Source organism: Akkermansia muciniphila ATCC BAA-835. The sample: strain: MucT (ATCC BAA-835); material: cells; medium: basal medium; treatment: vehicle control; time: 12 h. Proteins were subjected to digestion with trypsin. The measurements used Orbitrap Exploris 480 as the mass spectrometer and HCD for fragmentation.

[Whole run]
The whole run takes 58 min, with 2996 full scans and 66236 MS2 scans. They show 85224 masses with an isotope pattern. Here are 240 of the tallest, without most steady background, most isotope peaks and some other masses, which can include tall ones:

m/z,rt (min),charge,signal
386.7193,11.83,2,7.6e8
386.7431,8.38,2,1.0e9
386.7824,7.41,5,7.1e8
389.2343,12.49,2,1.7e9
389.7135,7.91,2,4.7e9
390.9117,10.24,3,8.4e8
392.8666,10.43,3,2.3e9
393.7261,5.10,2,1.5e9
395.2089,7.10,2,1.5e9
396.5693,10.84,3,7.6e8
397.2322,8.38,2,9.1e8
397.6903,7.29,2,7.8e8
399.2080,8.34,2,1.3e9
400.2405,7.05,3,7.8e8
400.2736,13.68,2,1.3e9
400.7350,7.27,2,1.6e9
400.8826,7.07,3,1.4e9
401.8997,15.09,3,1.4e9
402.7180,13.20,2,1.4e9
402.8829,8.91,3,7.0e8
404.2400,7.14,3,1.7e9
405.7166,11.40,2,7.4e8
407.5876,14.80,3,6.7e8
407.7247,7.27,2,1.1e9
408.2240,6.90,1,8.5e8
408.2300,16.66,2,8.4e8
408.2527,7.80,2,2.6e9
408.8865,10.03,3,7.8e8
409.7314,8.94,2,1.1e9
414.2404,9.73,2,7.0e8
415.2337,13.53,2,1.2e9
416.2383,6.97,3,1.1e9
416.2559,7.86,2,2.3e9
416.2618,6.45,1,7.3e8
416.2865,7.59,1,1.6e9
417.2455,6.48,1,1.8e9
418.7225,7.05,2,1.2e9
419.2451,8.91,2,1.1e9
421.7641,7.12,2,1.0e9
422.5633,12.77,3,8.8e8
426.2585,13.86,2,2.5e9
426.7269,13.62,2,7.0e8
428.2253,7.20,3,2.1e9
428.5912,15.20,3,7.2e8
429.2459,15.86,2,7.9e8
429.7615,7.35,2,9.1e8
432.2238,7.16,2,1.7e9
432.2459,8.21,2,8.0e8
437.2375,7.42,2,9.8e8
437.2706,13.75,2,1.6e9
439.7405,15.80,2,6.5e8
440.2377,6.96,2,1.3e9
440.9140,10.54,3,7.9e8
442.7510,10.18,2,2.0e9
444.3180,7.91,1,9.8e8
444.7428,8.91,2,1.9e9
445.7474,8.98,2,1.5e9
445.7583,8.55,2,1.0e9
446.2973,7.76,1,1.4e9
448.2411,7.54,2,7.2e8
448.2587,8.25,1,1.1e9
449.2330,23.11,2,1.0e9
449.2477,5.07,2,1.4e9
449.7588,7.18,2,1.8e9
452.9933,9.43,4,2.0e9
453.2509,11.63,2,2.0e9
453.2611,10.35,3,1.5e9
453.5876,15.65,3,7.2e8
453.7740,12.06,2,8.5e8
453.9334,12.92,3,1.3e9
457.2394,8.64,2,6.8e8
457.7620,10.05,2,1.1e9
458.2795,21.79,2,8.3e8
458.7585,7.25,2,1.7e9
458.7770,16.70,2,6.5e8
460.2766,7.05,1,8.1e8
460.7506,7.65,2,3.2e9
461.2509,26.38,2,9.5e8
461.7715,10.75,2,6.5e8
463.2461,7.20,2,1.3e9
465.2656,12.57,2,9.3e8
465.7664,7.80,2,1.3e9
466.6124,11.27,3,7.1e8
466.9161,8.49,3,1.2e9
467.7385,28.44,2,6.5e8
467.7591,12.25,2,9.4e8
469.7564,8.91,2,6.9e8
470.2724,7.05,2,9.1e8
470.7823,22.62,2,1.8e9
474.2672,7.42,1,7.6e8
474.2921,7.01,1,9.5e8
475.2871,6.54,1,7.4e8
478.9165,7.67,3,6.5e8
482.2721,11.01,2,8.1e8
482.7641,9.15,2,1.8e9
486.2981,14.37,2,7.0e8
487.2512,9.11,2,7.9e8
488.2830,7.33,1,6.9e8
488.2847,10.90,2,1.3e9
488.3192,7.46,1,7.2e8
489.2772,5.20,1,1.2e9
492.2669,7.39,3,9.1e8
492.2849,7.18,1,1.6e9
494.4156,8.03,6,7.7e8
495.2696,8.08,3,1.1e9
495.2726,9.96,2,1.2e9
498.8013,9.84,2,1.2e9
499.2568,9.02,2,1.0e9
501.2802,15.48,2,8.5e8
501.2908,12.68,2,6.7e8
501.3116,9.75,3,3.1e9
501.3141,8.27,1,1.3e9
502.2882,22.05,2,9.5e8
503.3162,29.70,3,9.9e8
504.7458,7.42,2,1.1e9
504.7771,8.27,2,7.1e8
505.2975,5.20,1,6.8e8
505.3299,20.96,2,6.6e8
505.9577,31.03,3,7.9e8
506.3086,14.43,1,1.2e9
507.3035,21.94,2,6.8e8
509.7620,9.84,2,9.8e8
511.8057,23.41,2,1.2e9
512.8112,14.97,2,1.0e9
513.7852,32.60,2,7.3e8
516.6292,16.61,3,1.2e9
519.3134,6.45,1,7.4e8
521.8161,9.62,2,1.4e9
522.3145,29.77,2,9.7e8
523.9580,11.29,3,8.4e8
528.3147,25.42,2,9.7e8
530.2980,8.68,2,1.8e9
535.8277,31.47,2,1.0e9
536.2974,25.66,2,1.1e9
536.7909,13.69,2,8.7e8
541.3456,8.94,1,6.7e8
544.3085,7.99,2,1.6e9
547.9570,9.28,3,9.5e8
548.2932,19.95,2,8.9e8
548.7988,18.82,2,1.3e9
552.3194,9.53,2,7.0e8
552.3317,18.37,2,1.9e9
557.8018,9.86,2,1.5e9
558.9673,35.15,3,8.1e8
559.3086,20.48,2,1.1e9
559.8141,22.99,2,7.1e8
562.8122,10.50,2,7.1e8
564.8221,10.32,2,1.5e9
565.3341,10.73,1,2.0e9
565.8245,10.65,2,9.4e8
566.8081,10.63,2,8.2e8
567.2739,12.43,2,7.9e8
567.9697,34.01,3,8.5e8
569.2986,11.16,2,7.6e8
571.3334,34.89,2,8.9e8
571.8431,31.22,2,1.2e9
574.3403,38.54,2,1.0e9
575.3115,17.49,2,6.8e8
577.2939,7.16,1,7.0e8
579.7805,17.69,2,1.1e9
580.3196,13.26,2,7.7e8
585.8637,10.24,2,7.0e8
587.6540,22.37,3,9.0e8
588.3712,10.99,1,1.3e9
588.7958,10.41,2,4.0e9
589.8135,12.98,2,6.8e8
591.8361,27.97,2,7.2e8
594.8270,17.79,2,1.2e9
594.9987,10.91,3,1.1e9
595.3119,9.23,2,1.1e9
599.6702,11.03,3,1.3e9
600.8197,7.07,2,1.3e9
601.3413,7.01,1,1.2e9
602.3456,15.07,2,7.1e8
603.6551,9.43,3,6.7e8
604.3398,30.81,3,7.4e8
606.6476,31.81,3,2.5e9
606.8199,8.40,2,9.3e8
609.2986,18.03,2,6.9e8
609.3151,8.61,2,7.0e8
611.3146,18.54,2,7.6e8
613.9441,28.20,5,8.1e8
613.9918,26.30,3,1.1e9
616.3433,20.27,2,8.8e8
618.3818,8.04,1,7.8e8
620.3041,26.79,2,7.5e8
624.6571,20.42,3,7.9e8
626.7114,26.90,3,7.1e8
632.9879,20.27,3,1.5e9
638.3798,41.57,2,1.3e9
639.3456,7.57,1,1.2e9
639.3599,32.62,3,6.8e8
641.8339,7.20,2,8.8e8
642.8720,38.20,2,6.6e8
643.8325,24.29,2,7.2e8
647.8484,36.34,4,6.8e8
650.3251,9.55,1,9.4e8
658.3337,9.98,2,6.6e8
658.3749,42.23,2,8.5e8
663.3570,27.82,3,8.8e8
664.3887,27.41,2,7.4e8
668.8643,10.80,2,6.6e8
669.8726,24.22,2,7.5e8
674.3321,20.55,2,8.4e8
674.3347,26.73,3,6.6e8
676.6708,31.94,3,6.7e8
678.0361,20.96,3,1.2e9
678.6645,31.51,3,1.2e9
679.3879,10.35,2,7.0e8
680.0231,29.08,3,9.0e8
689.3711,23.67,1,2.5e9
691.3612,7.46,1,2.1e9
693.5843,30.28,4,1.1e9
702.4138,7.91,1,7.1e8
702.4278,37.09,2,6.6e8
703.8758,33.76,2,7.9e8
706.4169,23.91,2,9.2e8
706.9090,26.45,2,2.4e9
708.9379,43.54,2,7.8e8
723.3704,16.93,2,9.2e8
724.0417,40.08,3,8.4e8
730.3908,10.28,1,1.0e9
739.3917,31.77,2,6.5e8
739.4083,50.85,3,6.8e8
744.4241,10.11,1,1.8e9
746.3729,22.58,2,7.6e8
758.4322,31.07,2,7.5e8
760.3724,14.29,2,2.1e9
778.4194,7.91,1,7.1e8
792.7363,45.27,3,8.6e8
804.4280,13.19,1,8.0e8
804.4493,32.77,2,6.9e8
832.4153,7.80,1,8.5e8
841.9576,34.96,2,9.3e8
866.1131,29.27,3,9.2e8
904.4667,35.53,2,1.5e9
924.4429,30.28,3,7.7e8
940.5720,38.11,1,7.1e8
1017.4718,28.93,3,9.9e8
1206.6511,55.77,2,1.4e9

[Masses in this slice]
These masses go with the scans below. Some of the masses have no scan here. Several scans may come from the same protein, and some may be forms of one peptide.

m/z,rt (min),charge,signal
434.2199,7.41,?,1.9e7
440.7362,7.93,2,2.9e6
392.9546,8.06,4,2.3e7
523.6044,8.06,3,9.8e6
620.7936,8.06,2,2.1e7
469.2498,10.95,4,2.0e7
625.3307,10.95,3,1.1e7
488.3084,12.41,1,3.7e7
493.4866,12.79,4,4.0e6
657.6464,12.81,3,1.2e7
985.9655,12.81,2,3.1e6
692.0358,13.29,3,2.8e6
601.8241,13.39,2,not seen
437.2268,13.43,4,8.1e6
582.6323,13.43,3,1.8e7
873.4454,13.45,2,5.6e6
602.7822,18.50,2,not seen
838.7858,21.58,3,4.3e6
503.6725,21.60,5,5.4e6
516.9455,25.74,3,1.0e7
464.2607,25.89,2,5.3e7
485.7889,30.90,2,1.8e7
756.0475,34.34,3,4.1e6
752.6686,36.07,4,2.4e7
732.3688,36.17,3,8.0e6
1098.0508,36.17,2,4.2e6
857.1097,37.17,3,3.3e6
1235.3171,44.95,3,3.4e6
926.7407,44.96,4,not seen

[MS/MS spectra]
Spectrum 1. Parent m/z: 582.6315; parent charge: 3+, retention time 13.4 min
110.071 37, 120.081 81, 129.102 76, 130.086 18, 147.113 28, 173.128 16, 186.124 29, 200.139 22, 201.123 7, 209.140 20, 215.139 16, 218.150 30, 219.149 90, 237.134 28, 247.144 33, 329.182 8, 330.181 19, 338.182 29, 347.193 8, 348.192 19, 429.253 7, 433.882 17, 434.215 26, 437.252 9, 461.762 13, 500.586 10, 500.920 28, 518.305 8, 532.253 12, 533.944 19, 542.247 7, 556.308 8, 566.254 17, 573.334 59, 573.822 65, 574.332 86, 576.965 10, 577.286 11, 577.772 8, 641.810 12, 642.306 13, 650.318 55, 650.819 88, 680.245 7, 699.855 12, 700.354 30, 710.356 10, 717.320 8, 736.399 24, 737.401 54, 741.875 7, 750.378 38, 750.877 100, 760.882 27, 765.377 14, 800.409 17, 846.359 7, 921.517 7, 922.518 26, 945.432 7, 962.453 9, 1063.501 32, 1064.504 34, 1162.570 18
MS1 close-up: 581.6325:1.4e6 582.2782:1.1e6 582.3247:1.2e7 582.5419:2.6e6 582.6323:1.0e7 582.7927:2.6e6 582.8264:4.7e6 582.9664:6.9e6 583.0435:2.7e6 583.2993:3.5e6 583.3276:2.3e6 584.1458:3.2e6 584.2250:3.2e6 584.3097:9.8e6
Fragment ions: y1 +K at 147.11; y2 +A at 218.15; y3 +E at 347.19; y9 at 962.45; y10 +T at 1063.50; y10(2+) at 532.25; y11 +V at 1162.57; y12(2+) +H at 650.32; y13(2+) +V at 699.86; y14(2+) +T at 750.38; y14(3+) at 500.59; b2 +FV at 247.14; b3 +T at 348.19; b13(2+) at 700.35; y1-H2O at 129.10; y1-NH3 at 130.09; y2-H2O at 200.14; y2-NH3 at 201.12; y3-H2O at 329.18; y9-NH3 at 945.43; y12-NH3(2+) at 641.81; b3-H2O at 330.18; b4-H2O at 429.25; a2 at 219.15; int. TVH at 338.18; int. VTVH at 437.25; imm(H) at 110.07; imm(F) at 120.08; y12-NH3(2+) 13C at 642.31; y10 13C at 1064.50
Peptide: FVTVHVTGGRTEDEAK [confident]
From: Arginine biosynthesis bifunctional protein ArgJ (argJ, B2UKZ7)

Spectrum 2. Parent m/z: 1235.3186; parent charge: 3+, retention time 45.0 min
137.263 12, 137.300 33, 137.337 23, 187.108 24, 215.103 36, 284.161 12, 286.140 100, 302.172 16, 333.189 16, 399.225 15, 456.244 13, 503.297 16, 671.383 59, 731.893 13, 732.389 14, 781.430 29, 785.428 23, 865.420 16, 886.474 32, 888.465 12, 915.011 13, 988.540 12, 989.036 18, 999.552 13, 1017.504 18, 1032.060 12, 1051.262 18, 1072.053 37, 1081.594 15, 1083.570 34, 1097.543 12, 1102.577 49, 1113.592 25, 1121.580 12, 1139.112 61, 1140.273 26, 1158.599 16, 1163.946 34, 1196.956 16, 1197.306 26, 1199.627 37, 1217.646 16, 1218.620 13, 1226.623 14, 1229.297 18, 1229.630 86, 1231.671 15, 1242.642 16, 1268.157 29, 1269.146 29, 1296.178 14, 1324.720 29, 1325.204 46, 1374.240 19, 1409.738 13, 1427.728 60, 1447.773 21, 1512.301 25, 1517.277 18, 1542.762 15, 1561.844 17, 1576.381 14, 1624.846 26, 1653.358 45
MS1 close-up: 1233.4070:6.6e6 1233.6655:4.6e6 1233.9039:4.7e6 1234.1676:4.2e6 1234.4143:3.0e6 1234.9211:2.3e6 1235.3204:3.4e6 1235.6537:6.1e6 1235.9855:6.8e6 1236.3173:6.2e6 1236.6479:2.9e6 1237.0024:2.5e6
Fragment ions: y3 +TGR at 333.19; y5 +GL at 503.30; y7 +PA at 671.38; y8 +N at 785.43; y9 +T at 886.47; y10 +L at 999.55; y11 +N at 1113.59; y12 +E at 1242.64; y14 +GQ at 1427.73; y15 +D at 1542.76; y21(2+) at 1072.05; y22(2+) +V at 1121.58; y23(2+) +R at 1199.63; y24(2+) +H at 1268.16; y25(2+) +L at 1324.72; y26(2+) +V at 1374.24; y27(2+) +F at 1447.77; y30(2+) +PEQ at 1624.85; y31(2+) +G at 1653.36; y32(3+) +L at 1140.27; y33(3+) +A at 1163.95; b2 +DV at 215.10; b3 +A at 286.14; b4 +L at 399.23; b5 +G at 456.24; b13(2+) at 731.89; b14 +V at 1561.84; b14(2+) at 781.43; b17(2+) +PGL at 915.01; b18(2+) +F at 988.54; b19(2+) +S at 1032.06; b20(2+) +V at 1081.59; b21(2+) +D at 1139.11; b24(2+) +GQE at 1296.18; b26(2+) +NL at 1409.74; b28(2+) +TN at 1517.28; b22-H2O(2+) at 1158.60; a2 at 187.11; p-H2O(3+) at 1229.30; p-NH3(3+) at 1229.63; b13(2+) 13C at 732.39; b18(2+) 13C at 989.04
Peptide: DVALGPEQFVLHRVPGLFSVDGQENLTNPAGLTGR [confident]
From: Cell division protein FtsA (ftsA, B2ULV3)

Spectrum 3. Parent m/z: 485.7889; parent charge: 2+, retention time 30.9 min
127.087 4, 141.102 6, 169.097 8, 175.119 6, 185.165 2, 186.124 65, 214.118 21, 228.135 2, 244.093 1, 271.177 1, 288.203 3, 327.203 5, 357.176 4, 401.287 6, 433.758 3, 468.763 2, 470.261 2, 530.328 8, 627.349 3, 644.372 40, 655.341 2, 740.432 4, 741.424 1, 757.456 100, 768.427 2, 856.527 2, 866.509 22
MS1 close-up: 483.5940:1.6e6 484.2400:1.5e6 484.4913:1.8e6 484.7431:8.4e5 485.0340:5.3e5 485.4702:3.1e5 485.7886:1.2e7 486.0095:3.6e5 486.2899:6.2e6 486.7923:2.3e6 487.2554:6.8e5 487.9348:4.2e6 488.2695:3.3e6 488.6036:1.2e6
Fragment ions: y1 +R at 175.12; y2 +I at 288.20; y3 +I at 401.29; y4 +E at 530.33; y5 +N at 644.37; y6 +L at 757.46; y7 +V at 856.53; b2 +NV at 214.12; b3 +L at 327.20; y2-NH3 at 271.18; y5-NH3 at 627.35; y6-NH3 at 740.43; a2 at 186.12; int. LN at 228.14; int. NE at 244.09; int. LNE at 357.18; int. LNEI at 470.26
Peptide: NVLNEIIR [confident]
From: Cell division protein FtsA (ftsA, B2ULV3)

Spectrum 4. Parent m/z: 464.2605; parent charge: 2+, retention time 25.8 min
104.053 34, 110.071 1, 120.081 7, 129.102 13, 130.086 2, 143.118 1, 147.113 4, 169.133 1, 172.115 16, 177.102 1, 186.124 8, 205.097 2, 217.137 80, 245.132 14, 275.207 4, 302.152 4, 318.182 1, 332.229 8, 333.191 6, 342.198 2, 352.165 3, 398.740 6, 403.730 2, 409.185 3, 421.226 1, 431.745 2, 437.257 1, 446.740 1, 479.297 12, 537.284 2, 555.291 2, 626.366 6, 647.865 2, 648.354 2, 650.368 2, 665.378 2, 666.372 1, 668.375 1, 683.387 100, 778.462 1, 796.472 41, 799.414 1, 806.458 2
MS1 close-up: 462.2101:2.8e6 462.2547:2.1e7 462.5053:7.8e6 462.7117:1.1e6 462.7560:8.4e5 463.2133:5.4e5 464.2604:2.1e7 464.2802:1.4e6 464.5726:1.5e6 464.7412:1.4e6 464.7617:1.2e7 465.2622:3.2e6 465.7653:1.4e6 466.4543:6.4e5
Fragment ions: y1 +K at 147.11; y2 +K at 275.21; y3 +G at 332.23; y4 +F at 479.30; y5 +F at 626.37; y6 +G at 683.39; y6(2+) at 342.20; y7 +L at 796.47; y7(2+) at 398.74; b2 +ML at 245.13; b3 +G at 302.15; y1-H2O at 129.10; y1-NH3 at 130.09; a2 at 217.14; int. GF-CO at 177.10; int. GK at 186.12; int. GF at 205.10; int. LGF at 318.18; int. FGK at 333.19; int. GFF at 352.17; int. GFFG at 409.19; imm(M) at 104.05; imm(F) at 120.08
Peptide: MLGFFGKK [confident]
From: Cell division protein FtsA (ftsA, B2ULV3)

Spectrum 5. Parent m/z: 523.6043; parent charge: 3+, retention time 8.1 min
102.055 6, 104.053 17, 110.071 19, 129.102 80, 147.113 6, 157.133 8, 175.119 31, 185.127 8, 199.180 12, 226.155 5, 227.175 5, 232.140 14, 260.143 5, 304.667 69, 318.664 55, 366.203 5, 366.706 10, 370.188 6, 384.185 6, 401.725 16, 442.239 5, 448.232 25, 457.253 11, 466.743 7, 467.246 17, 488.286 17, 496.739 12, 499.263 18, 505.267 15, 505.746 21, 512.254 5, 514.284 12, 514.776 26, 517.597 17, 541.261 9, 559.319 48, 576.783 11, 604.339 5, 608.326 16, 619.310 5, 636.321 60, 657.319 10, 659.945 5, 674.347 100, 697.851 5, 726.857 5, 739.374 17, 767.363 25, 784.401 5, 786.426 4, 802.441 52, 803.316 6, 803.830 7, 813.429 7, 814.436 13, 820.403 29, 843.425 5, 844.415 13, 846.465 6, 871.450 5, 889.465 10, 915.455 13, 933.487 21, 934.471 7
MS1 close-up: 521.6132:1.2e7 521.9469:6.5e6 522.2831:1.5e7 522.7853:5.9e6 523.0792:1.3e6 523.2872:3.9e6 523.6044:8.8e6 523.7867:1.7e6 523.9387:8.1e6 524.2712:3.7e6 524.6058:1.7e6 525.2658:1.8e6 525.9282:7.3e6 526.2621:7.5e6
Fragment ions: y1 +R at 175.12; y4 +AIE at 488.29; y5 +A at 559.32; y6 +D at 674.35; y7 +K at 802.44; y7(2+) at 401.73; y8 +M at 933.49; y8(2+) at 467.25; y12(2+) at 657.32; b4 at 442.24; b5 +G at 499.26; b6 +H at 636.32; b6(2+) at 318.66; b7 +M at 767.36; b7(2+) at 384.19; b8(2+) +K at 448.23; b9(2+) +D at 505.75; b10(2+) +A at 541.26; b11(2+) +A at 576.78; b13(2+) +IE at 697.85; y13-NH3(2+) at 726.86; b9-H2O(2+) at 496.74; a6 at 608.33; p-H2O(3+) at 517.60; int. AI-CO at 157.13; int. AI at 185.13; int. MK at 260.14; imm(E) at 102.06; imm(M) at 104.05; imm(H) at 110.07
Peptide: VRGEGHMKDAAIER [confident]
From: Cell division protein FtsA (ftsA, B2ULV3)

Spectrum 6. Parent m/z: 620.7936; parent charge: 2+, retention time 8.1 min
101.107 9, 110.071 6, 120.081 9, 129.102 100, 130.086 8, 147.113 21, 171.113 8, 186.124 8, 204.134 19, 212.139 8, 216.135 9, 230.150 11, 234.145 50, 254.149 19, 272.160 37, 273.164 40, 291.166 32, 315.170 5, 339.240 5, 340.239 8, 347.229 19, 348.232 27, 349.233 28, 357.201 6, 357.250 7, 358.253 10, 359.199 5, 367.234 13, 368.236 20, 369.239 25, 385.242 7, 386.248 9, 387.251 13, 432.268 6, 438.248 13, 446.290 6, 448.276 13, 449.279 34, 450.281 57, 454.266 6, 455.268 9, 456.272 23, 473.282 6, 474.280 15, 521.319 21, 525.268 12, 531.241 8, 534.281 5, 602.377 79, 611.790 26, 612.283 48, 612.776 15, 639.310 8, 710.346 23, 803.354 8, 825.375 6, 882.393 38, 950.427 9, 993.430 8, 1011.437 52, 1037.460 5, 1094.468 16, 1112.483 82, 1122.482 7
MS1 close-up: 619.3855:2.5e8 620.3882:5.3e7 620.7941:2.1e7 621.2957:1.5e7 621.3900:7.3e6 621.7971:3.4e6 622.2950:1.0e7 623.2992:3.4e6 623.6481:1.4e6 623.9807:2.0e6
Fragment ions: y1 +K at 147.11; y2 +G at 204.13; y3 +S at 291.17; y5 +SF at 525.27; y6 +N at 639.31; y7 +A at 710.35; y8 +D at 825.38; y9 +G at 882.39; y10 +E at 1011.44; y11 +T at 1112.48; b2 +KT at 230.15; b5 +EGD at 531.24; b8 +ANS at 803.35; b9 +F at 950.43; b10 +S at 1037.46; b11 +G at 1094.47; y1-H2O at 129.10; y1-NH3 at 130.09; y2-H2O at 186.12; y10-H2O at 993.43; b2-H2O at 212.14; a1 at 101.11; p-H2O(2+) at 611.79; p-NH3(2+) at 612.28; imm(F) at 120.08
Peptide: KTEGDANSFSGK [confident]
From: Cell division protein FtsA (ftsA, B2ULV3)

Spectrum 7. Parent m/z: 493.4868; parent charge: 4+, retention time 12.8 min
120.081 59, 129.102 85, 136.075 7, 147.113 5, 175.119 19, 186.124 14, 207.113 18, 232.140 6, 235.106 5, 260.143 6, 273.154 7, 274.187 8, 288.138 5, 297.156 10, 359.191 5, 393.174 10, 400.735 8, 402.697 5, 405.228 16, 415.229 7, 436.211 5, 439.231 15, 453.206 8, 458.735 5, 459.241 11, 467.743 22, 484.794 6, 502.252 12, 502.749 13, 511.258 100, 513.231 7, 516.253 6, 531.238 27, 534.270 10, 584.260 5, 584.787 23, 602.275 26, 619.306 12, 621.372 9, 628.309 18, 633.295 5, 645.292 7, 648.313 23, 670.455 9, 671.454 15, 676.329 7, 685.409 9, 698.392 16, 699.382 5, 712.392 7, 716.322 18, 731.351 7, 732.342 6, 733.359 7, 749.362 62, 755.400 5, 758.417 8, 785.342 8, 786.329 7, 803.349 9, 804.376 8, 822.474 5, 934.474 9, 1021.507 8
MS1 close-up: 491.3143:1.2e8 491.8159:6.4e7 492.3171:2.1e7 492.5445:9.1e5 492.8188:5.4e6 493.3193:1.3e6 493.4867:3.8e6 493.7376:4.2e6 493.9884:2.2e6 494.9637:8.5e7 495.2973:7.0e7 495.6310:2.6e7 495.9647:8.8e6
Compared with scan 6, this peptide measures about 730.35 Da heavier. Recurring here: that scan's b5 and b8. Shifted by that mass: that scan's y2 to 934.47 (y8 here), y3 to 1021.51 (y9 here).
Fragment ions: y1 +R at 175.12; y2 +V at 274.19; y3 +M at 405.23; y4 +E at 534.27; y5 +N at 648.31; y6 +T at 749.36; y7(2+) +K at 439.23; y8 +G at 934.47; y8(2+) at 467.74; y9 +S at 1021.51; y9(2+) at 511.26; y10(2+) +F at 584.79; y11(2+) +S at 628.31; b3 +KTE at 359.19; b5 +GD at 531.24; b6 +A at 602.28; b7 +N at 716.32; b8 +S at 803.35; y4-H2O at 516.25; y6-H2O at 731.35; y6-NH3 at 732.34; y8-H2O(2+) at 458.74; y9-H2O(2+) at 502.25; y9-NH3(2+) at 502.75; y11-H2O(2+) at 619.31; y12-H2O(2+) at 676.33; b5-H2O at 513.23; b8-H2O at 785.34; b8-NH3 at 786.33; b8-H2O(2+) at 393.17; int. GK at 186.12; int. SF-CO at 207.11; int. SF at 235.11; int. SGK at 273.15; imm(F) at 120.08
Peptide: KTEGDANSFSGKTNEMVR [confident]
From: Cell division protein FtsA (ftsA, B2ULV3)

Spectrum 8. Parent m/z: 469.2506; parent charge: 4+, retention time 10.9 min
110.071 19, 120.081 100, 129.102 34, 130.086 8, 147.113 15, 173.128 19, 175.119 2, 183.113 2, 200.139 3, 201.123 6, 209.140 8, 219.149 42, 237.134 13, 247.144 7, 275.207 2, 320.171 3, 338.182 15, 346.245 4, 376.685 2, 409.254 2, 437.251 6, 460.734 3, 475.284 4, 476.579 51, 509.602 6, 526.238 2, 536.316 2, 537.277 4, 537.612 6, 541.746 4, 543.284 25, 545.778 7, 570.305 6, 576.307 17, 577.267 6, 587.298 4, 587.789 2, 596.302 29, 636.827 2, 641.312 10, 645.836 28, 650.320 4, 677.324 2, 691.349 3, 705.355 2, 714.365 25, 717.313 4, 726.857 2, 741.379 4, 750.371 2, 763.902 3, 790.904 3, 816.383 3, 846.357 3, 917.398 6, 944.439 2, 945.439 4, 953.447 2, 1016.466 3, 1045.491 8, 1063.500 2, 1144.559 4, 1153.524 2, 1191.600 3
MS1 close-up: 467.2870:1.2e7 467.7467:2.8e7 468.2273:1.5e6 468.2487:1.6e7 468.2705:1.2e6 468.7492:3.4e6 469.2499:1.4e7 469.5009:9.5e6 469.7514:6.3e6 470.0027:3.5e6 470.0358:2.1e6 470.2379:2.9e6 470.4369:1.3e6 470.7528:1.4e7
Compared with scan 1, this peptide measures about 128.10 Da heavier. The peaks in common include scan 1's b2 and y1. Moved by the same mass, divided by the ion's charge: scan 1's y2 to 346.25 (y3 here), y3 to 475.28 (y4 here), y10 to 1191.60 (y11 here), y10(2+) to 596.30 (y11(2+) here), y12(2+) to 714.37 (y13(2+) here).
Fragment ions: y1 +K at 147.11; y2 +K at 275.21; y3 +A at 346.25; y4 +E at 475.28; y10(2+) at 545.78; y11 +T at 1191.60; y11(2+) at 596.30; y12(2+) +V at 645.84; y13(2+) +H at 714.37; y13(3+) at 476.58; y14(2+) +V at 763.90; y14(3+) at 509.60; y15(3+) +T at 543.28; y16(3+) +V at 576.31; b2 +FV at 247.14; y1-H2O at 129.10; y1-NH3 at 130.09; y11-H2O(2+) at 587.30; y11-NH3(2+) at 587.79; y12-H2O(2+) at 636.83; y13-H2O(2+) at 705.36; b13-H2O(2+) at 691.35; a2 at 219.15; int. VT-CO at 173.13; int. VT-H2O at 183.11; int. AK at 200.14; int. VT at 201.12; int. VH-CO at 209.14; int. VH at 237.13; int. TVH-H2O at 320.17; int. TVH at 338.18; int. VTVH at 437.25; imm(H) at 110.07; imm(F) at 120.08
Peptide: FVTVHVTGGRTEDEAKK [confident]
From: Arginine biosynthesis bifunctional protein ArgJ (argJ, B2UKZ7)

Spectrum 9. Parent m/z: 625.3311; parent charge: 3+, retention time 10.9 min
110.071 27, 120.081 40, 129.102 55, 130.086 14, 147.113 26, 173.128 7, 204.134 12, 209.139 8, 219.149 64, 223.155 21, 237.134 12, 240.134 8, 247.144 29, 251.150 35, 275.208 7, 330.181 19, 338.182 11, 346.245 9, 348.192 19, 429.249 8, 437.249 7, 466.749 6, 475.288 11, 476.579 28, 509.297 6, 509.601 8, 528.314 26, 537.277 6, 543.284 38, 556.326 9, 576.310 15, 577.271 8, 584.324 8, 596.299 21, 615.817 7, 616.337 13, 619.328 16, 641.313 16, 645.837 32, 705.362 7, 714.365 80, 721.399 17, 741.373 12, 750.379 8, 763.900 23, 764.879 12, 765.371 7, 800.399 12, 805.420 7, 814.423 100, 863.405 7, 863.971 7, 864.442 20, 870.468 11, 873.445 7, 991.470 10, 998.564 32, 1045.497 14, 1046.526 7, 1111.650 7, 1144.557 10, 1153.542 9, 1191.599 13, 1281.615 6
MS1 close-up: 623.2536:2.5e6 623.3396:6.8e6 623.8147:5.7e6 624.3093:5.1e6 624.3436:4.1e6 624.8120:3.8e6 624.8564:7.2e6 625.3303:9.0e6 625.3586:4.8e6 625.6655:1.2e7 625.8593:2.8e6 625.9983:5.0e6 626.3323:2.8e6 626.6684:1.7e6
The same neutral mass as scan 8, in a different charge state and at about the same time. Shared peaks include that scan's y11, y11(2+), y12(2+), y13(2+), y14(2+), y14(3+), y15(3+) and y16(3+).
Fragment ions: y1 +K at 147.11; y2 +K at 275.21; y3 +A at 346.25; y4 +E at 475.29; y11 at 1191.60; y11(2+) at 596.30; y12(2+) +V at 645.84; y13(2+) +H at 714.37; y14(2+) +V at 763.90; y14(3+) at 509.60; y15(2+) +T at 814.42; y15(3+) at 543.28; y16(3+) +V at 576.31; b2 +FV at 247.14; b3 +T at 348.19; b5 +VH at 584.32; b14(2+) at 764.88; b15(2+) +A at 800.40; b16(2+) +K at 864.44; y1-H2O at 129.10; y1-NH3 at 130.09; y13-H2O(2+) at 705.36; y15-H2O(2+) at 805.42; b3-H2O at 330.18; b4-H2O at 429.25; a2 at 219.15; a5 at 556.33; p-H2O(3+) at 619.33; int. VH-CO at 209.14; int. VH at 237.13; int. TVH at 338.18; int. VTVH at 437.25; imm(H) at 110.07; imm(F) at 120.08
Peptide: FVTVHVTGGRTEDEAKK [confident]
From: Arginine biosynthesis bifunctional protein ArgJ (argJ, B2UKZ7)
Apparently also in the isolation window: HLKENVPNIGK (2+, m/z 624.86): y2 at 204.13; b2 at 251.15; y5 at 528.31; b6 at 721.40; y8 at 870.47; y9 at 998.56; y10 at 1111.65

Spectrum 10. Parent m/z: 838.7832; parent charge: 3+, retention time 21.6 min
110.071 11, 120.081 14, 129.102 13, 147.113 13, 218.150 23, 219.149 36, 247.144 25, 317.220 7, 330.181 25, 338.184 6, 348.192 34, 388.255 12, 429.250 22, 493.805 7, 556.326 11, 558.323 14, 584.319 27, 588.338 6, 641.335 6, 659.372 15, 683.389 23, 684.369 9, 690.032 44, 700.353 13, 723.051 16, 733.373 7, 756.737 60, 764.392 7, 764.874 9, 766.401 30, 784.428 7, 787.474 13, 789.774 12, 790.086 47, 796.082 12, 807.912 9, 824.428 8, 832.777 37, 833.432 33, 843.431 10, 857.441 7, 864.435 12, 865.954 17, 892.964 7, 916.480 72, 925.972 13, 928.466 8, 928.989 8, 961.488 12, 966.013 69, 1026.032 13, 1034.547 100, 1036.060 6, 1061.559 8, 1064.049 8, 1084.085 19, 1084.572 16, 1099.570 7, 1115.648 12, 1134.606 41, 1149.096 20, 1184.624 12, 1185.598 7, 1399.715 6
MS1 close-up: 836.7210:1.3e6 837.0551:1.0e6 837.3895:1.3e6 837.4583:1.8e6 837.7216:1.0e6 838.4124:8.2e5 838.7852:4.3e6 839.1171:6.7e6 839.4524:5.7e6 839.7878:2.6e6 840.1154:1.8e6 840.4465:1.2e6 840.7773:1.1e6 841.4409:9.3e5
Relative to scan 8, this peptide measures about 640.35 Da heavier. The peaks in common include scan 8's b2 and y1. Shifted by that mass, divided by the ion's charge: that scan's y4 to 1115.65 (y11 here), y10(2+) to 865.95 (y17(2+) here), y11(2+) to 916.48 (y18(2+) here), y12(2+) to 966.01 (y19(2+) here), y13(2+) to 1034.55 (y20(2+) here).
Fragment ions: y1 +K at 147.11; y2 +A at 218.15; y3 +V at 317.22; y4 +A at 388.26; y6 +AE at 588.34; y7 +A at 659.37; y8 +K at 787.47; y10(2+) +AK at 493.81; y11 +E at 1115.65; y11(2+) at 558.32; y17(2+) at 865.95; y18(2+) +T at 916.48; y19(2+) +V at 966.01; y20(2+) +H at 1034.55; y21(2+) +V at 1084.09; y21(3+) at 723.05; y22(2+) +T at 1134.61; y22(3+) at 756.74; b2 +FV at 247.14; b3 +T at 348.19; b5 +VH at 584.32; b6 +V at 683.39; b7 +T at 784.43; b13 at 1399.72; b13(2+) at 700.35; b14(2+) +E at 764.87; b16(2+) +AK at 864.44; b20(2+) at 1064.05; b21(2+) +A at 1099.57; b22(2+) +V at 1149.10; b23(2+) +A at 1184.62; y1-H2O at 129.10; y17-NH3(2+) at 857.44; y20-NH3(2+) at 1026.03; b3-H2O at 330.18; b4-H2O at 429.25; a2 at 219.15; a5 at 556.33; p-H2O(3+) at 832.78; int. TVH at 338.18; imm(H) at 110.07; imm(F) at 120.08
Peptide: FVTVHVTGGRTEDEAKKAAEAVAK [confident]
From: Arginine biosynthesis bifunctional protein ArgJ (argJ, B2UKZ7)

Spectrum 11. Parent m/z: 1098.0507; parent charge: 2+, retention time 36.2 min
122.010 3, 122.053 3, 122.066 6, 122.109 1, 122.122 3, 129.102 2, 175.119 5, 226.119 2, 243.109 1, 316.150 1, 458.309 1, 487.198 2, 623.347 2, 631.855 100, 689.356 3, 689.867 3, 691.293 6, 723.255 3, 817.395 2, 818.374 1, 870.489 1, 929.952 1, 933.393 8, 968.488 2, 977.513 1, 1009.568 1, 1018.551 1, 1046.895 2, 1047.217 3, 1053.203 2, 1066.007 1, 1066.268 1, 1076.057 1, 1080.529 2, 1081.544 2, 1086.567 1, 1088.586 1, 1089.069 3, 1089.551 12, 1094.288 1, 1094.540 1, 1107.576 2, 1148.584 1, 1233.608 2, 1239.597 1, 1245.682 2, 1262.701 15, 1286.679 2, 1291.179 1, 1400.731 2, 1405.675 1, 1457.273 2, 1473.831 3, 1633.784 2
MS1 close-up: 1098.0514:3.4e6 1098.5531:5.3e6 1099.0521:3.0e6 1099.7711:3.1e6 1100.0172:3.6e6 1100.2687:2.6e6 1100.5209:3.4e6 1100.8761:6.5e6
Fragment ions: y1 +R at 175.12; y4 +GLI at 458.31; y11 at 1262.70; y11(2+) at 631.86; b3 +NGA at 243.11; b8 at 818.37; b9 +D at 933.39; y11-NH3 at 1245.68; y11-NH3(2+) at 623.35; y17-NH3(2+) at 968.49; int. GAP at 226.12; int. PSYLDD at 691.29
Peptide: NGAPSYLDDPRYCTAIGLIR [fairly confident]
From: Cell division protein FtsA (ftsA, B2ULV3)

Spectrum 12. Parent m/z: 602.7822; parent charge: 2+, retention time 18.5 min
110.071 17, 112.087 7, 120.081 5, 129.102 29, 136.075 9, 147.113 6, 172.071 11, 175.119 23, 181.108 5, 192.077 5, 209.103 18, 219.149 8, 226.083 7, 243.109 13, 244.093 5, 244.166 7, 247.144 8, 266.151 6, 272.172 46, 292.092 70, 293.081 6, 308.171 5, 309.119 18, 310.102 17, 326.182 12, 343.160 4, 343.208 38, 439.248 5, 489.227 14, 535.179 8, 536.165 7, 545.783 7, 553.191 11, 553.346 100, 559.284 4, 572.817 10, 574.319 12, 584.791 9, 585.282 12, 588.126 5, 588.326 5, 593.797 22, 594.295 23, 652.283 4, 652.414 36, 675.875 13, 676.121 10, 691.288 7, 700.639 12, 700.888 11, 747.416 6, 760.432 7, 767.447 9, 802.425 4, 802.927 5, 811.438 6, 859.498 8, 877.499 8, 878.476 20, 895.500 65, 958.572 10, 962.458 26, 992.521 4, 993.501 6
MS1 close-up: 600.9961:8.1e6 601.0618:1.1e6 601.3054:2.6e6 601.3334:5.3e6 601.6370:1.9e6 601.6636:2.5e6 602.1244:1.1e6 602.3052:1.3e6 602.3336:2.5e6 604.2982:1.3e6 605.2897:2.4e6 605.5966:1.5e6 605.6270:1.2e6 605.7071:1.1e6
Relative to scan 11, the neutral mass is about 990.54 Da lighter. Recurring here: that scan's b3 and y1. Moved by the same mass: scan 11's y11 to 272.17 (y2 here).
Fragment ions: y1 +R at 175.12; y2 +P at 272.17; y8 at 962.46; b2 +NG at 172.07; b3 +A at 243.11; b3-NH3 at 226.08; imm(R-NH3) at 112.09; imm(Y) at 136.08
Peptide: NGAPSYLDDPR [fairly confident]
From: Cell division protein FtsA (ftsA, B2ULV3)

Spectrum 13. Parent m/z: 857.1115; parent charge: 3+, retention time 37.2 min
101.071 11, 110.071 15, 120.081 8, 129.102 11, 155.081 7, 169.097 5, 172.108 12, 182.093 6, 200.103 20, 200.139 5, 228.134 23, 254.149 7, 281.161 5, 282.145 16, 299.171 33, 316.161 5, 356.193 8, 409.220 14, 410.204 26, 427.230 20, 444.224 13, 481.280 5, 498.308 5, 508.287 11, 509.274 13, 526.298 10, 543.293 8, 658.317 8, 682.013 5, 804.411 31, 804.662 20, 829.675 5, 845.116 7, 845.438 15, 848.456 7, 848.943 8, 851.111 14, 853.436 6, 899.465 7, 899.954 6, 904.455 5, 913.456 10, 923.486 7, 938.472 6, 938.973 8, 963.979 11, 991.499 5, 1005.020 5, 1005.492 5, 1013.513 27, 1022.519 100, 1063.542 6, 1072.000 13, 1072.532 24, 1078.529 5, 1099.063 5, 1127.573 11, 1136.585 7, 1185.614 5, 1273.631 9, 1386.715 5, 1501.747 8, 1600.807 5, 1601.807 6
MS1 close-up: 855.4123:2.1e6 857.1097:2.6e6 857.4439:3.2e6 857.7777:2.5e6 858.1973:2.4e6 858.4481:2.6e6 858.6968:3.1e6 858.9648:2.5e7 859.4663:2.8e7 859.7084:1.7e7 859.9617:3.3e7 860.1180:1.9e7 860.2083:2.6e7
Fragment ions: y3 +HTV at 356.19; y11 at 1273.63; y12 +I at 1386.72; y13 +D at 1501.75; y14 +V at 1600.81; y16(2+) +FQ at 938.47; y18(2+) +PA at 1022.52; y21(2+) +VQV at 1185.61; b2 +QA at 200.10; b3 +V at 299.17; b4 +Q at 427.23; b5 +V at 526.30; y18-H2O(2+) at 1013.51; y19-NH3(2+) at 1063.54; y20-NH3(2+) at 1127.57; b2-H2O at 182.09; b3-H2O at 281.16; b3-NH3 at 282.15; b4-H2O at 409.22; b4-NH3 at 410.20; b5-H2O at 508.29; b5-NH3 at 509.27; b20-NH3(2+) at 1099.06; a1 at 101.07; a2 at 172.11; a5 at 498.31; p-H2O(3+) at 851.11; int. PA at 169.10; int. VQ-CO at 200.14; int. VQ at 228.13; int. PAFQ at 444.22; int. PAFQV at 543.29; int. PAFQVD at 658.32; imm(H) at 110.07; imm(F) at 120.08; y16(2+) 13C at 938.97; y14 13C at 1601.81
Peptide: QAVQVPAFQVDINLNRGEFSHTV [fairly confident]
From: Arginine biosynthesis bifunctional protein ArgJ (argJ, B2UKZ7)

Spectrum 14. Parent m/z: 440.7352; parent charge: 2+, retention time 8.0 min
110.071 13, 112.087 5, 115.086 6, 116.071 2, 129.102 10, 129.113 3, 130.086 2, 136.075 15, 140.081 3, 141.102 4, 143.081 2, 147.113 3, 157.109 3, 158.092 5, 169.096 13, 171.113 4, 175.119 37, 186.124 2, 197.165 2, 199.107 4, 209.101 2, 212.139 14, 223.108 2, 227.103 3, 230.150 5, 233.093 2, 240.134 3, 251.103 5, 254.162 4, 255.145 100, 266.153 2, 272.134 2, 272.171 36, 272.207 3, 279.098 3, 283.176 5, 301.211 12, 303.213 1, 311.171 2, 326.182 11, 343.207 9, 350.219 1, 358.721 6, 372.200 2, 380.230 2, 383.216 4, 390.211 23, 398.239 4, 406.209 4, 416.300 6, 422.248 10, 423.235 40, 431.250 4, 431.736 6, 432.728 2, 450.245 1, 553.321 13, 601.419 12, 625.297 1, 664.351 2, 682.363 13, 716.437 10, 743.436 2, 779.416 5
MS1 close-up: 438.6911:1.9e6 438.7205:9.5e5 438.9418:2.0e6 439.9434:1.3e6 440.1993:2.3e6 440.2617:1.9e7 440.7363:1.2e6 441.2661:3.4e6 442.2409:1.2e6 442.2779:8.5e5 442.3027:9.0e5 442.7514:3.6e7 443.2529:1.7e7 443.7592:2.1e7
Fragment ions: y1 +R at 175.12; y3 +HA at 383.22; y5 +GL at 553.32; y6 +E at 682.36; y7 +P at 779.42; y7(2+) at 390.21; b2 +TP at 199.11; y1-H2O at 157.11; y1-NH3 at 158.09; y6-H2O at 664.35; a2 at 171.11; imm(H) at 110.07; imm(R-NH3) at 112.09; imm(R) at 129.11
Peptide: TPEGLHAR [confident]
From: ABC transporter related (Amuc_1381, B2UKT2)

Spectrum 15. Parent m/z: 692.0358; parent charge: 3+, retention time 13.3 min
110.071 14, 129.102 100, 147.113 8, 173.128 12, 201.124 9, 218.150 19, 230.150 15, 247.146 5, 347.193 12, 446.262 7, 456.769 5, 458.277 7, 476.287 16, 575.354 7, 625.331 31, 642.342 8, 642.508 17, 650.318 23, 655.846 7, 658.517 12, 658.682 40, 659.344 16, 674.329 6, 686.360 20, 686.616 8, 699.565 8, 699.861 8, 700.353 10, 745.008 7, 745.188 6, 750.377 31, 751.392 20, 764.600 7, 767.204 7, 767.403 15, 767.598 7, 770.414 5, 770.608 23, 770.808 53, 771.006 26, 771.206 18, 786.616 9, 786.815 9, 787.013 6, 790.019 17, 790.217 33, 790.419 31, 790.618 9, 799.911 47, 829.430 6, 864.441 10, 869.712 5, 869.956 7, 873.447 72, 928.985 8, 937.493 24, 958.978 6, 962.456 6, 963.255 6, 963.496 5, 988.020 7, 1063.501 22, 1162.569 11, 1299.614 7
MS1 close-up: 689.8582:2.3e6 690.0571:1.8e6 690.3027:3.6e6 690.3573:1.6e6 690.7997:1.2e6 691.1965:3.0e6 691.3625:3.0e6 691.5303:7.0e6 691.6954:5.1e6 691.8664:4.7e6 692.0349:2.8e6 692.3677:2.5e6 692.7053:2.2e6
Compared with scan 1, the neutral mass is about 328.21 Da heavier. Recurring here: scan 1's y1, y2, y3, y9, y10, y11, y12(2+) and y14(2+). Moved by the same mass: that scan's b2 to 575.35 (b5 here).
Fragment ions: y1 +K at 147.11; y2 +A at 218.15; y3 +E at 347.19; y9 at 962.46; y10 +T at 1063.50; y11 +V at 1162.57; y12(2+) +H at 650.32; y14(2+) +TV at 750.38; y15(2+) +V at 799.91; y16(2+) +F at 873.45; y17(2+) +K at 937.49; y17(3+) at 625.33; y18(2+) +T at 988.02; b2 +VT at 201.12; b4 +KF at 476.29; b5 +V at 575.35; b8(2+) +TVH at 456.77; b17(2+) at 928.99; y1-H2O at 129.10; b4-H2O at 458.28; a2 at 173.13; p-NH3(3+) at 686.36; imm(H) at 110.07
Peptide: VTKFVTVHVTGGRTEDEAK [confident]
From: Arginine biosynthesis bifunctional protein ArgJ (argJ, B2UKZ7)

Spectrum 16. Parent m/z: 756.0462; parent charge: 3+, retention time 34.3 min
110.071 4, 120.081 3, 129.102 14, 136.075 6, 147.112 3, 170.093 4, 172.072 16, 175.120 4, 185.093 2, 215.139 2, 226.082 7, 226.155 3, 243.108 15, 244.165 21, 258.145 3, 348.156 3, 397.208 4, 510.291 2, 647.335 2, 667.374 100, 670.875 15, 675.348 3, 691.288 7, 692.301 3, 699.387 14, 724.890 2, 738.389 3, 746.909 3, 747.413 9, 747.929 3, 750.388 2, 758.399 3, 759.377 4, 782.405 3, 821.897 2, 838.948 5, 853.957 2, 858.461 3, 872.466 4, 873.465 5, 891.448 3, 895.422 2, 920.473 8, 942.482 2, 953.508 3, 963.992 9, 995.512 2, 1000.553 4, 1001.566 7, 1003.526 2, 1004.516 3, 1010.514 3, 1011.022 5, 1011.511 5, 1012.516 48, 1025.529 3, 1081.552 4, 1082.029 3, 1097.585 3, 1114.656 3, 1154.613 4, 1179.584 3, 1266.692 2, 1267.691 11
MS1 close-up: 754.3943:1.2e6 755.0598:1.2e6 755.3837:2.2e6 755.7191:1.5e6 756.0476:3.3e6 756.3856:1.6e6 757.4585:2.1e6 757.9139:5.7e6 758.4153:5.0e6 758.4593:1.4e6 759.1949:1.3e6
Fragment ions: y1 +R at 175.12; y11(2+) at 667.37; y12(2+) +D at 724.89; y13(2+) +D at 782.41; y14(2+) +L at 838.95; y15(2+) +Y at 920.47; y16(2+) +S at 963.99; y17(2+) +P at 1012.52; y17(3+) at 675.35; b2 +NG at 172.07; b3 +A at 243.11; y17-H2O(2+) at 1003.53; b3-NH3 at 226.08; int. PS at 185.09; int. PSY at 348.16; imm(Y) at 136.08
Peptide: NGAPSYLDDPRYC(+71.04)TAIGLIR [doubtful]
From: Cell division protein FtsA (ftsA, B2ULV3), if the peptide is right

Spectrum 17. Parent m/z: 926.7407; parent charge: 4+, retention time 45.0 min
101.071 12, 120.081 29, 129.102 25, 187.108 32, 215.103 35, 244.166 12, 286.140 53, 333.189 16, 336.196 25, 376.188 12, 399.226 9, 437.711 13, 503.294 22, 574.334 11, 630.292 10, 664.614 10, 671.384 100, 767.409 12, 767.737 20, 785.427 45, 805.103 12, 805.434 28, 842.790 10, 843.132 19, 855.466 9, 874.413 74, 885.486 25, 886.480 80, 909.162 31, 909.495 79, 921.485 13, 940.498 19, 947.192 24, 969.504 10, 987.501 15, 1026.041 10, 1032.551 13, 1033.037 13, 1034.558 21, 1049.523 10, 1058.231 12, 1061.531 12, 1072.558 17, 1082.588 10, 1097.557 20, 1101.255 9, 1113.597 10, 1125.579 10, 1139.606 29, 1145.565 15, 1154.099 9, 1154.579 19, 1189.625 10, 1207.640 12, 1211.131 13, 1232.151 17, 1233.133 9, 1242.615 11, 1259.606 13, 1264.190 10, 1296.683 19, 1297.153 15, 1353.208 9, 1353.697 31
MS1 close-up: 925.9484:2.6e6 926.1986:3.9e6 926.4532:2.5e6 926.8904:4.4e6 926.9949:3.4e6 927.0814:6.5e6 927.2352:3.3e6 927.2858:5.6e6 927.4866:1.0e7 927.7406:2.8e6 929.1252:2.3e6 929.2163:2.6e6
The same neutral mass as scan 2, at another charge and at about the same time. Shared peaks include that scan's b3, b4, y3, y5, y7, y8, y9 and y11.
Fragment ions: y3 +TGR at 333.19; y5 +GL at 503.29; y6 +A at 574.33; y7 +P at 671.38; y7(2+) at 336.20; y8 +N at 785.43; y9 +T at 886.48; y11 +NL at 1113.60; b2 +DV at 215.10; b3 +A at 286.14; b4 +L at 399.23; b25(2+) at 1353.21; y8-H2O at 767.41; y13-NH3 at 1353.70; a2 at 187.11; imm(Q) at 101.07; imm(F) at 120.08
Peptide: DVALGPEQFVLHRVPGLFSVDGQENLTNPAGLTGR [fairly confident]
From: Cell division protein FtsA (ftsA, B2ULV3)

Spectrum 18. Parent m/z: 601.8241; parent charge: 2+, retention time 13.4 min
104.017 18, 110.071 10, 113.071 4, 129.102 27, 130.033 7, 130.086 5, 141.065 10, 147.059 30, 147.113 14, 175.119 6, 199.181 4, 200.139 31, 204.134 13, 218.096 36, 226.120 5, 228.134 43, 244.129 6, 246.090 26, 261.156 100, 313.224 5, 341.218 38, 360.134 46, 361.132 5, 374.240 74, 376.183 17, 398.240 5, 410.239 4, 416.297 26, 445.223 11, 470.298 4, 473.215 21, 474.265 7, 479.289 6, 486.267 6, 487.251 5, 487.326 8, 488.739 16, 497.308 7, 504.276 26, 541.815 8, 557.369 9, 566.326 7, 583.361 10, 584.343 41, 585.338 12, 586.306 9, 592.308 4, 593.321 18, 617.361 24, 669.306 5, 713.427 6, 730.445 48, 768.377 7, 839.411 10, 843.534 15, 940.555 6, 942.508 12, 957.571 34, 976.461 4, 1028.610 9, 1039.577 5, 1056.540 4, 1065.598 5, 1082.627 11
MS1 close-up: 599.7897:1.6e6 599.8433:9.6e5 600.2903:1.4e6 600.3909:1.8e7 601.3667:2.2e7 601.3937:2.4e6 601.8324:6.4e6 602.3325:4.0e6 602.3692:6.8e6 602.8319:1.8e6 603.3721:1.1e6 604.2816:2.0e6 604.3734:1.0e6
Fragment ions: y1 +K at 147.11; y6 at 669.31; y7 +V at 768.38; y8 +A at 839.41; y9 +H at 976.46; y9(2+) at 488.74; b10 at 1056.54; y1-H2O at 129.10; y1-NH3 at 130.09; y2-H2O at 200.14; y7-NH3(2+) at 376.18; a2 at 199.18; imm(H) at 110.07
Peptide: IIHAVGYC(+71.04)GAK [doubtful]
From: Arginine biosynthesis bifunctional protein ArgJ (argJ, B2UKZ7), if the peptide is right

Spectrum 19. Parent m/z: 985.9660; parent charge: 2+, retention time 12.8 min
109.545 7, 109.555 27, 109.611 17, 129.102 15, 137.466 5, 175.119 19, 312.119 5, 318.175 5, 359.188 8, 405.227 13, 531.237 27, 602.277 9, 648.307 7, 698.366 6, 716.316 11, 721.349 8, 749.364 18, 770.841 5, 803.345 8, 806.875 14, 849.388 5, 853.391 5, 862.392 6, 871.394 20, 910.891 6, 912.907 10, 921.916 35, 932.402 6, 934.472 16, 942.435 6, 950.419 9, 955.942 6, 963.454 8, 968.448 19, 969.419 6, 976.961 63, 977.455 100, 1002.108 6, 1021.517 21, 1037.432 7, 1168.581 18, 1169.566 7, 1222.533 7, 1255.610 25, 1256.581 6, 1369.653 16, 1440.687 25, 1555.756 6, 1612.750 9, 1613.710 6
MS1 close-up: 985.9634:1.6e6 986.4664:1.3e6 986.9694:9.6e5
The same neutral mass as scan 7, in a different charge state and at about the same time. Shared peaks include scan 7's b7, b8, y1, y3, y5, y6, y8 and y9.
Fragment ions: y1 +R at 175.12; y3 +MV at 405.23; y5 +NE at 648.31; y6 +T at 749.36; y8 +GK at 934.47; y9 +S at 1021.52; y10 +F at 1168.58; y11 +S at 1255.61; y12 +N at 1369.65; y13 +A at 1440.69; y15 +GD at 1612.75; y15(2+) at 806.88; y16(2+) +E at 871.39; y17(2+) +T at 921.92; b3 +KTE at 359.19; b5 +GD at 531.24; b6 +A at 602.28; b7 +N at 716.32; b8 +S at 803.35; b9 +F at 950.42; b16(2+) at 849.39; y16-H2O(2+) at 862.39; y17-H2O(2+) at 912.91; b9-H2O at 932.40; p-H2O(2+) at 976.96; p-NH3(2+) at 977.46
Peptide: KTEGDANSFSGKTNEMVR [confident]
From: Cell division protein FtsA (ftsA, B2ULV3)

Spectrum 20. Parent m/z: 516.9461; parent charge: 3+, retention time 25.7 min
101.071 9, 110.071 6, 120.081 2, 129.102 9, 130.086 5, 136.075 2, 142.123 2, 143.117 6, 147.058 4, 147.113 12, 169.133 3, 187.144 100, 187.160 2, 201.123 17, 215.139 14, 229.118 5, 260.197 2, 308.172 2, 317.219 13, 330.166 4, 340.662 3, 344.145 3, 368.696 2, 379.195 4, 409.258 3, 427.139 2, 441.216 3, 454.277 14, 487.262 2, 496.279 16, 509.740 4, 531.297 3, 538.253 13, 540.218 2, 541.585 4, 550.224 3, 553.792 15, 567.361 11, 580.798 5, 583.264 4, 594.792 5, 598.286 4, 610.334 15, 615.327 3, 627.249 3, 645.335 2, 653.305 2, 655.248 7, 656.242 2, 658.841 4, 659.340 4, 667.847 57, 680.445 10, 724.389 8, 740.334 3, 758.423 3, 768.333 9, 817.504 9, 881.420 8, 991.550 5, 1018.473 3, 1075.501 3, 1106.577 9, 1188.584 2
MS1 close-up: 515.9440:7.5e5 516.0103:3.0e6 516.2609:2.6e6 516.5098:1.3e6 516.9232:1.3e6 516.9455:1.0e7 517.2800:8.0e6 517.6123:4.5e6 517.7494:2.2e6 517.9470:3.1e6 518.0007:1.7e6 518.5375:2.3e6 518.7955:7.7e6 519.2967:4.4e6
Fragment ions: y1 +K at 147.11; y2 +I at 260.20; y3 +G at 317.22; y4 +H at 454.28; y5 +I at 567.36; y6 +I at 680.45; y7 +H at 817.50; y7(2+) at 409.26; y8 +C(+71.04) at 991.55; y8(2+) at 496.28; y9 +D at 1106.58; y9(2+) at 553.79; y10(2+) +I at 610.33; y11(2+) +D at 667.85; y12(2+) +L at 724.39; b2 +TL at 215.14; b3 +D at 330.17; y1-H2O at 129.10; y1-NH3 at 130.09; y11-H2O(2+) at 658.84; y11-NH3(2+) at 659.34; a2 at 187.14; int. LD-CO at 201.12; int. LD at 229.12; int. IHG at 308.17; int. DID at 344.15; int. DC(+71.04)H at 427.14; imm(H) at 110.07
Peptide: TLDIDC(+71.04)HIIHGIK [fairly confident]
From: Cell division protein FtsA (ftsA, B2ULV3)

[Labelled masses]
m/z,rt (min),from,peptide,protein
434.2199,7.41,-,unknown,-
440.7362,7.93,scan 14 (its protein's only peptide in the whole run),TPEGLHAR,ABC transporter related (B2UKT2) (rests on one peptide)
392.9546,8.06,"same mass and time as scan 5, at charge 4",VRGEGHMKDAAIER,ftsA
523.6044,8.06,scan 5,VRGEGHMKDAAIER,ftsA
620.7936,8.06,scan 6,KTEGDANSFSGK,ftsA
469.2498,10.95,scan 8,FVTVHVTGGRTEDEAKK,argJ
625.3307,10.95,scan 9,FVTVHVTGGRTEDEAKK,argJ
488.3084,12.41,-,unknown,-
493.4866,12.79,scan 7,KTEGDANSFSGKTNEMVR,ftsA
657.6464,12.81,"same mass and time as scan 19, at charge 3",KTEGDANSFSGKTNEMVR,ftsA
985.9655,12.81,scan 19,KTEGDANSFSGKTNEMVR,ftsA
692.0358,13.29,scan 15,VTKFVTVHVTGGRTEDEAK,argJ
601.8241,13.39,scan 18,IIHAVGYC(+71.04)GAK (only a guess),"argJ, if the peptide is right"
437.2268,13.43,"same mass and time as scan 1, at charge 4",FVTVHVTGGRTEDEAK,argJ
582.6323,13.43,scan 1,FVTVHVTGGRTEDEAK,argJ
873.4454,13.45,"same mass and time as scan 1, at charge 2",FVTVHVTGGRTEDEAK,argJ
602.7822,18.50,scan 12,NGAPSYLDDPR,ftsA
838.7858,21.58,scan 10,FVTVHVTGGRTEDEAKKAAEAVAK,argJ
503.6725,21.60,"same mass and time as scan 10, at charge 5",FVTVHVTGGRTEDEAKKAAEAVAK,argJ
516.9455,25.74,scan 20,TLDIDC(+71.04)HIIHGIK,ftsA
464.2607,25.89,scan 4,MLGFFGKK,ftsA
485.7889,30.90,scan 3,NVLNEIIR,ftsA
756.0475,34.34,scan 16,NGAPSYLDDPRYC(+71.04)TAIGLIR (only a guess),"ftsA, if the peptide is right"
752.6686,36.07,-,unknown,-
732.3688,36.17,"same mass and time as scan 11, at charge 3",NGAPSYLDDPRYCTAIGLIR,ftsA
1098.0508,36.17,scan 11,NGAPSYLDDPRYCTAIGLIR,ftsA
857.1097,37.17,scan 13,QAVQVPAFQVDINLNRGEFSHTV,argJ
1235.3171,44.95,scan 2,DVALGPEQFVLHRVPGLFSVDGQENLTNPAGLTGR,ftsA
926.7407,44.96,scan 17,DVALGPEQFVLHRVPGLFSVDGQENLTNPAGLTGR,ftsA

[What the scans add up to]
- Scans 1, 8, 9, 10, 13 and 15: 5 peptides of Arginine biosynthesis bifunctional protein ArgJ (argJ, B2UKZ7). These scans cover residues 280-306 and 365-387 of its 417 residues. Scan 18 may belong here too.
- Scans 2, 3, 4, 5, 6, 7, 11, 12, 17, 19 and 20: 9 peptides of Cell division protein FtsA (ftsA, B2ULV3). These scans cover residues 117-164, 258-297, 356-375 and 394-401 of its 403 residues. Scan 16 may belong here too.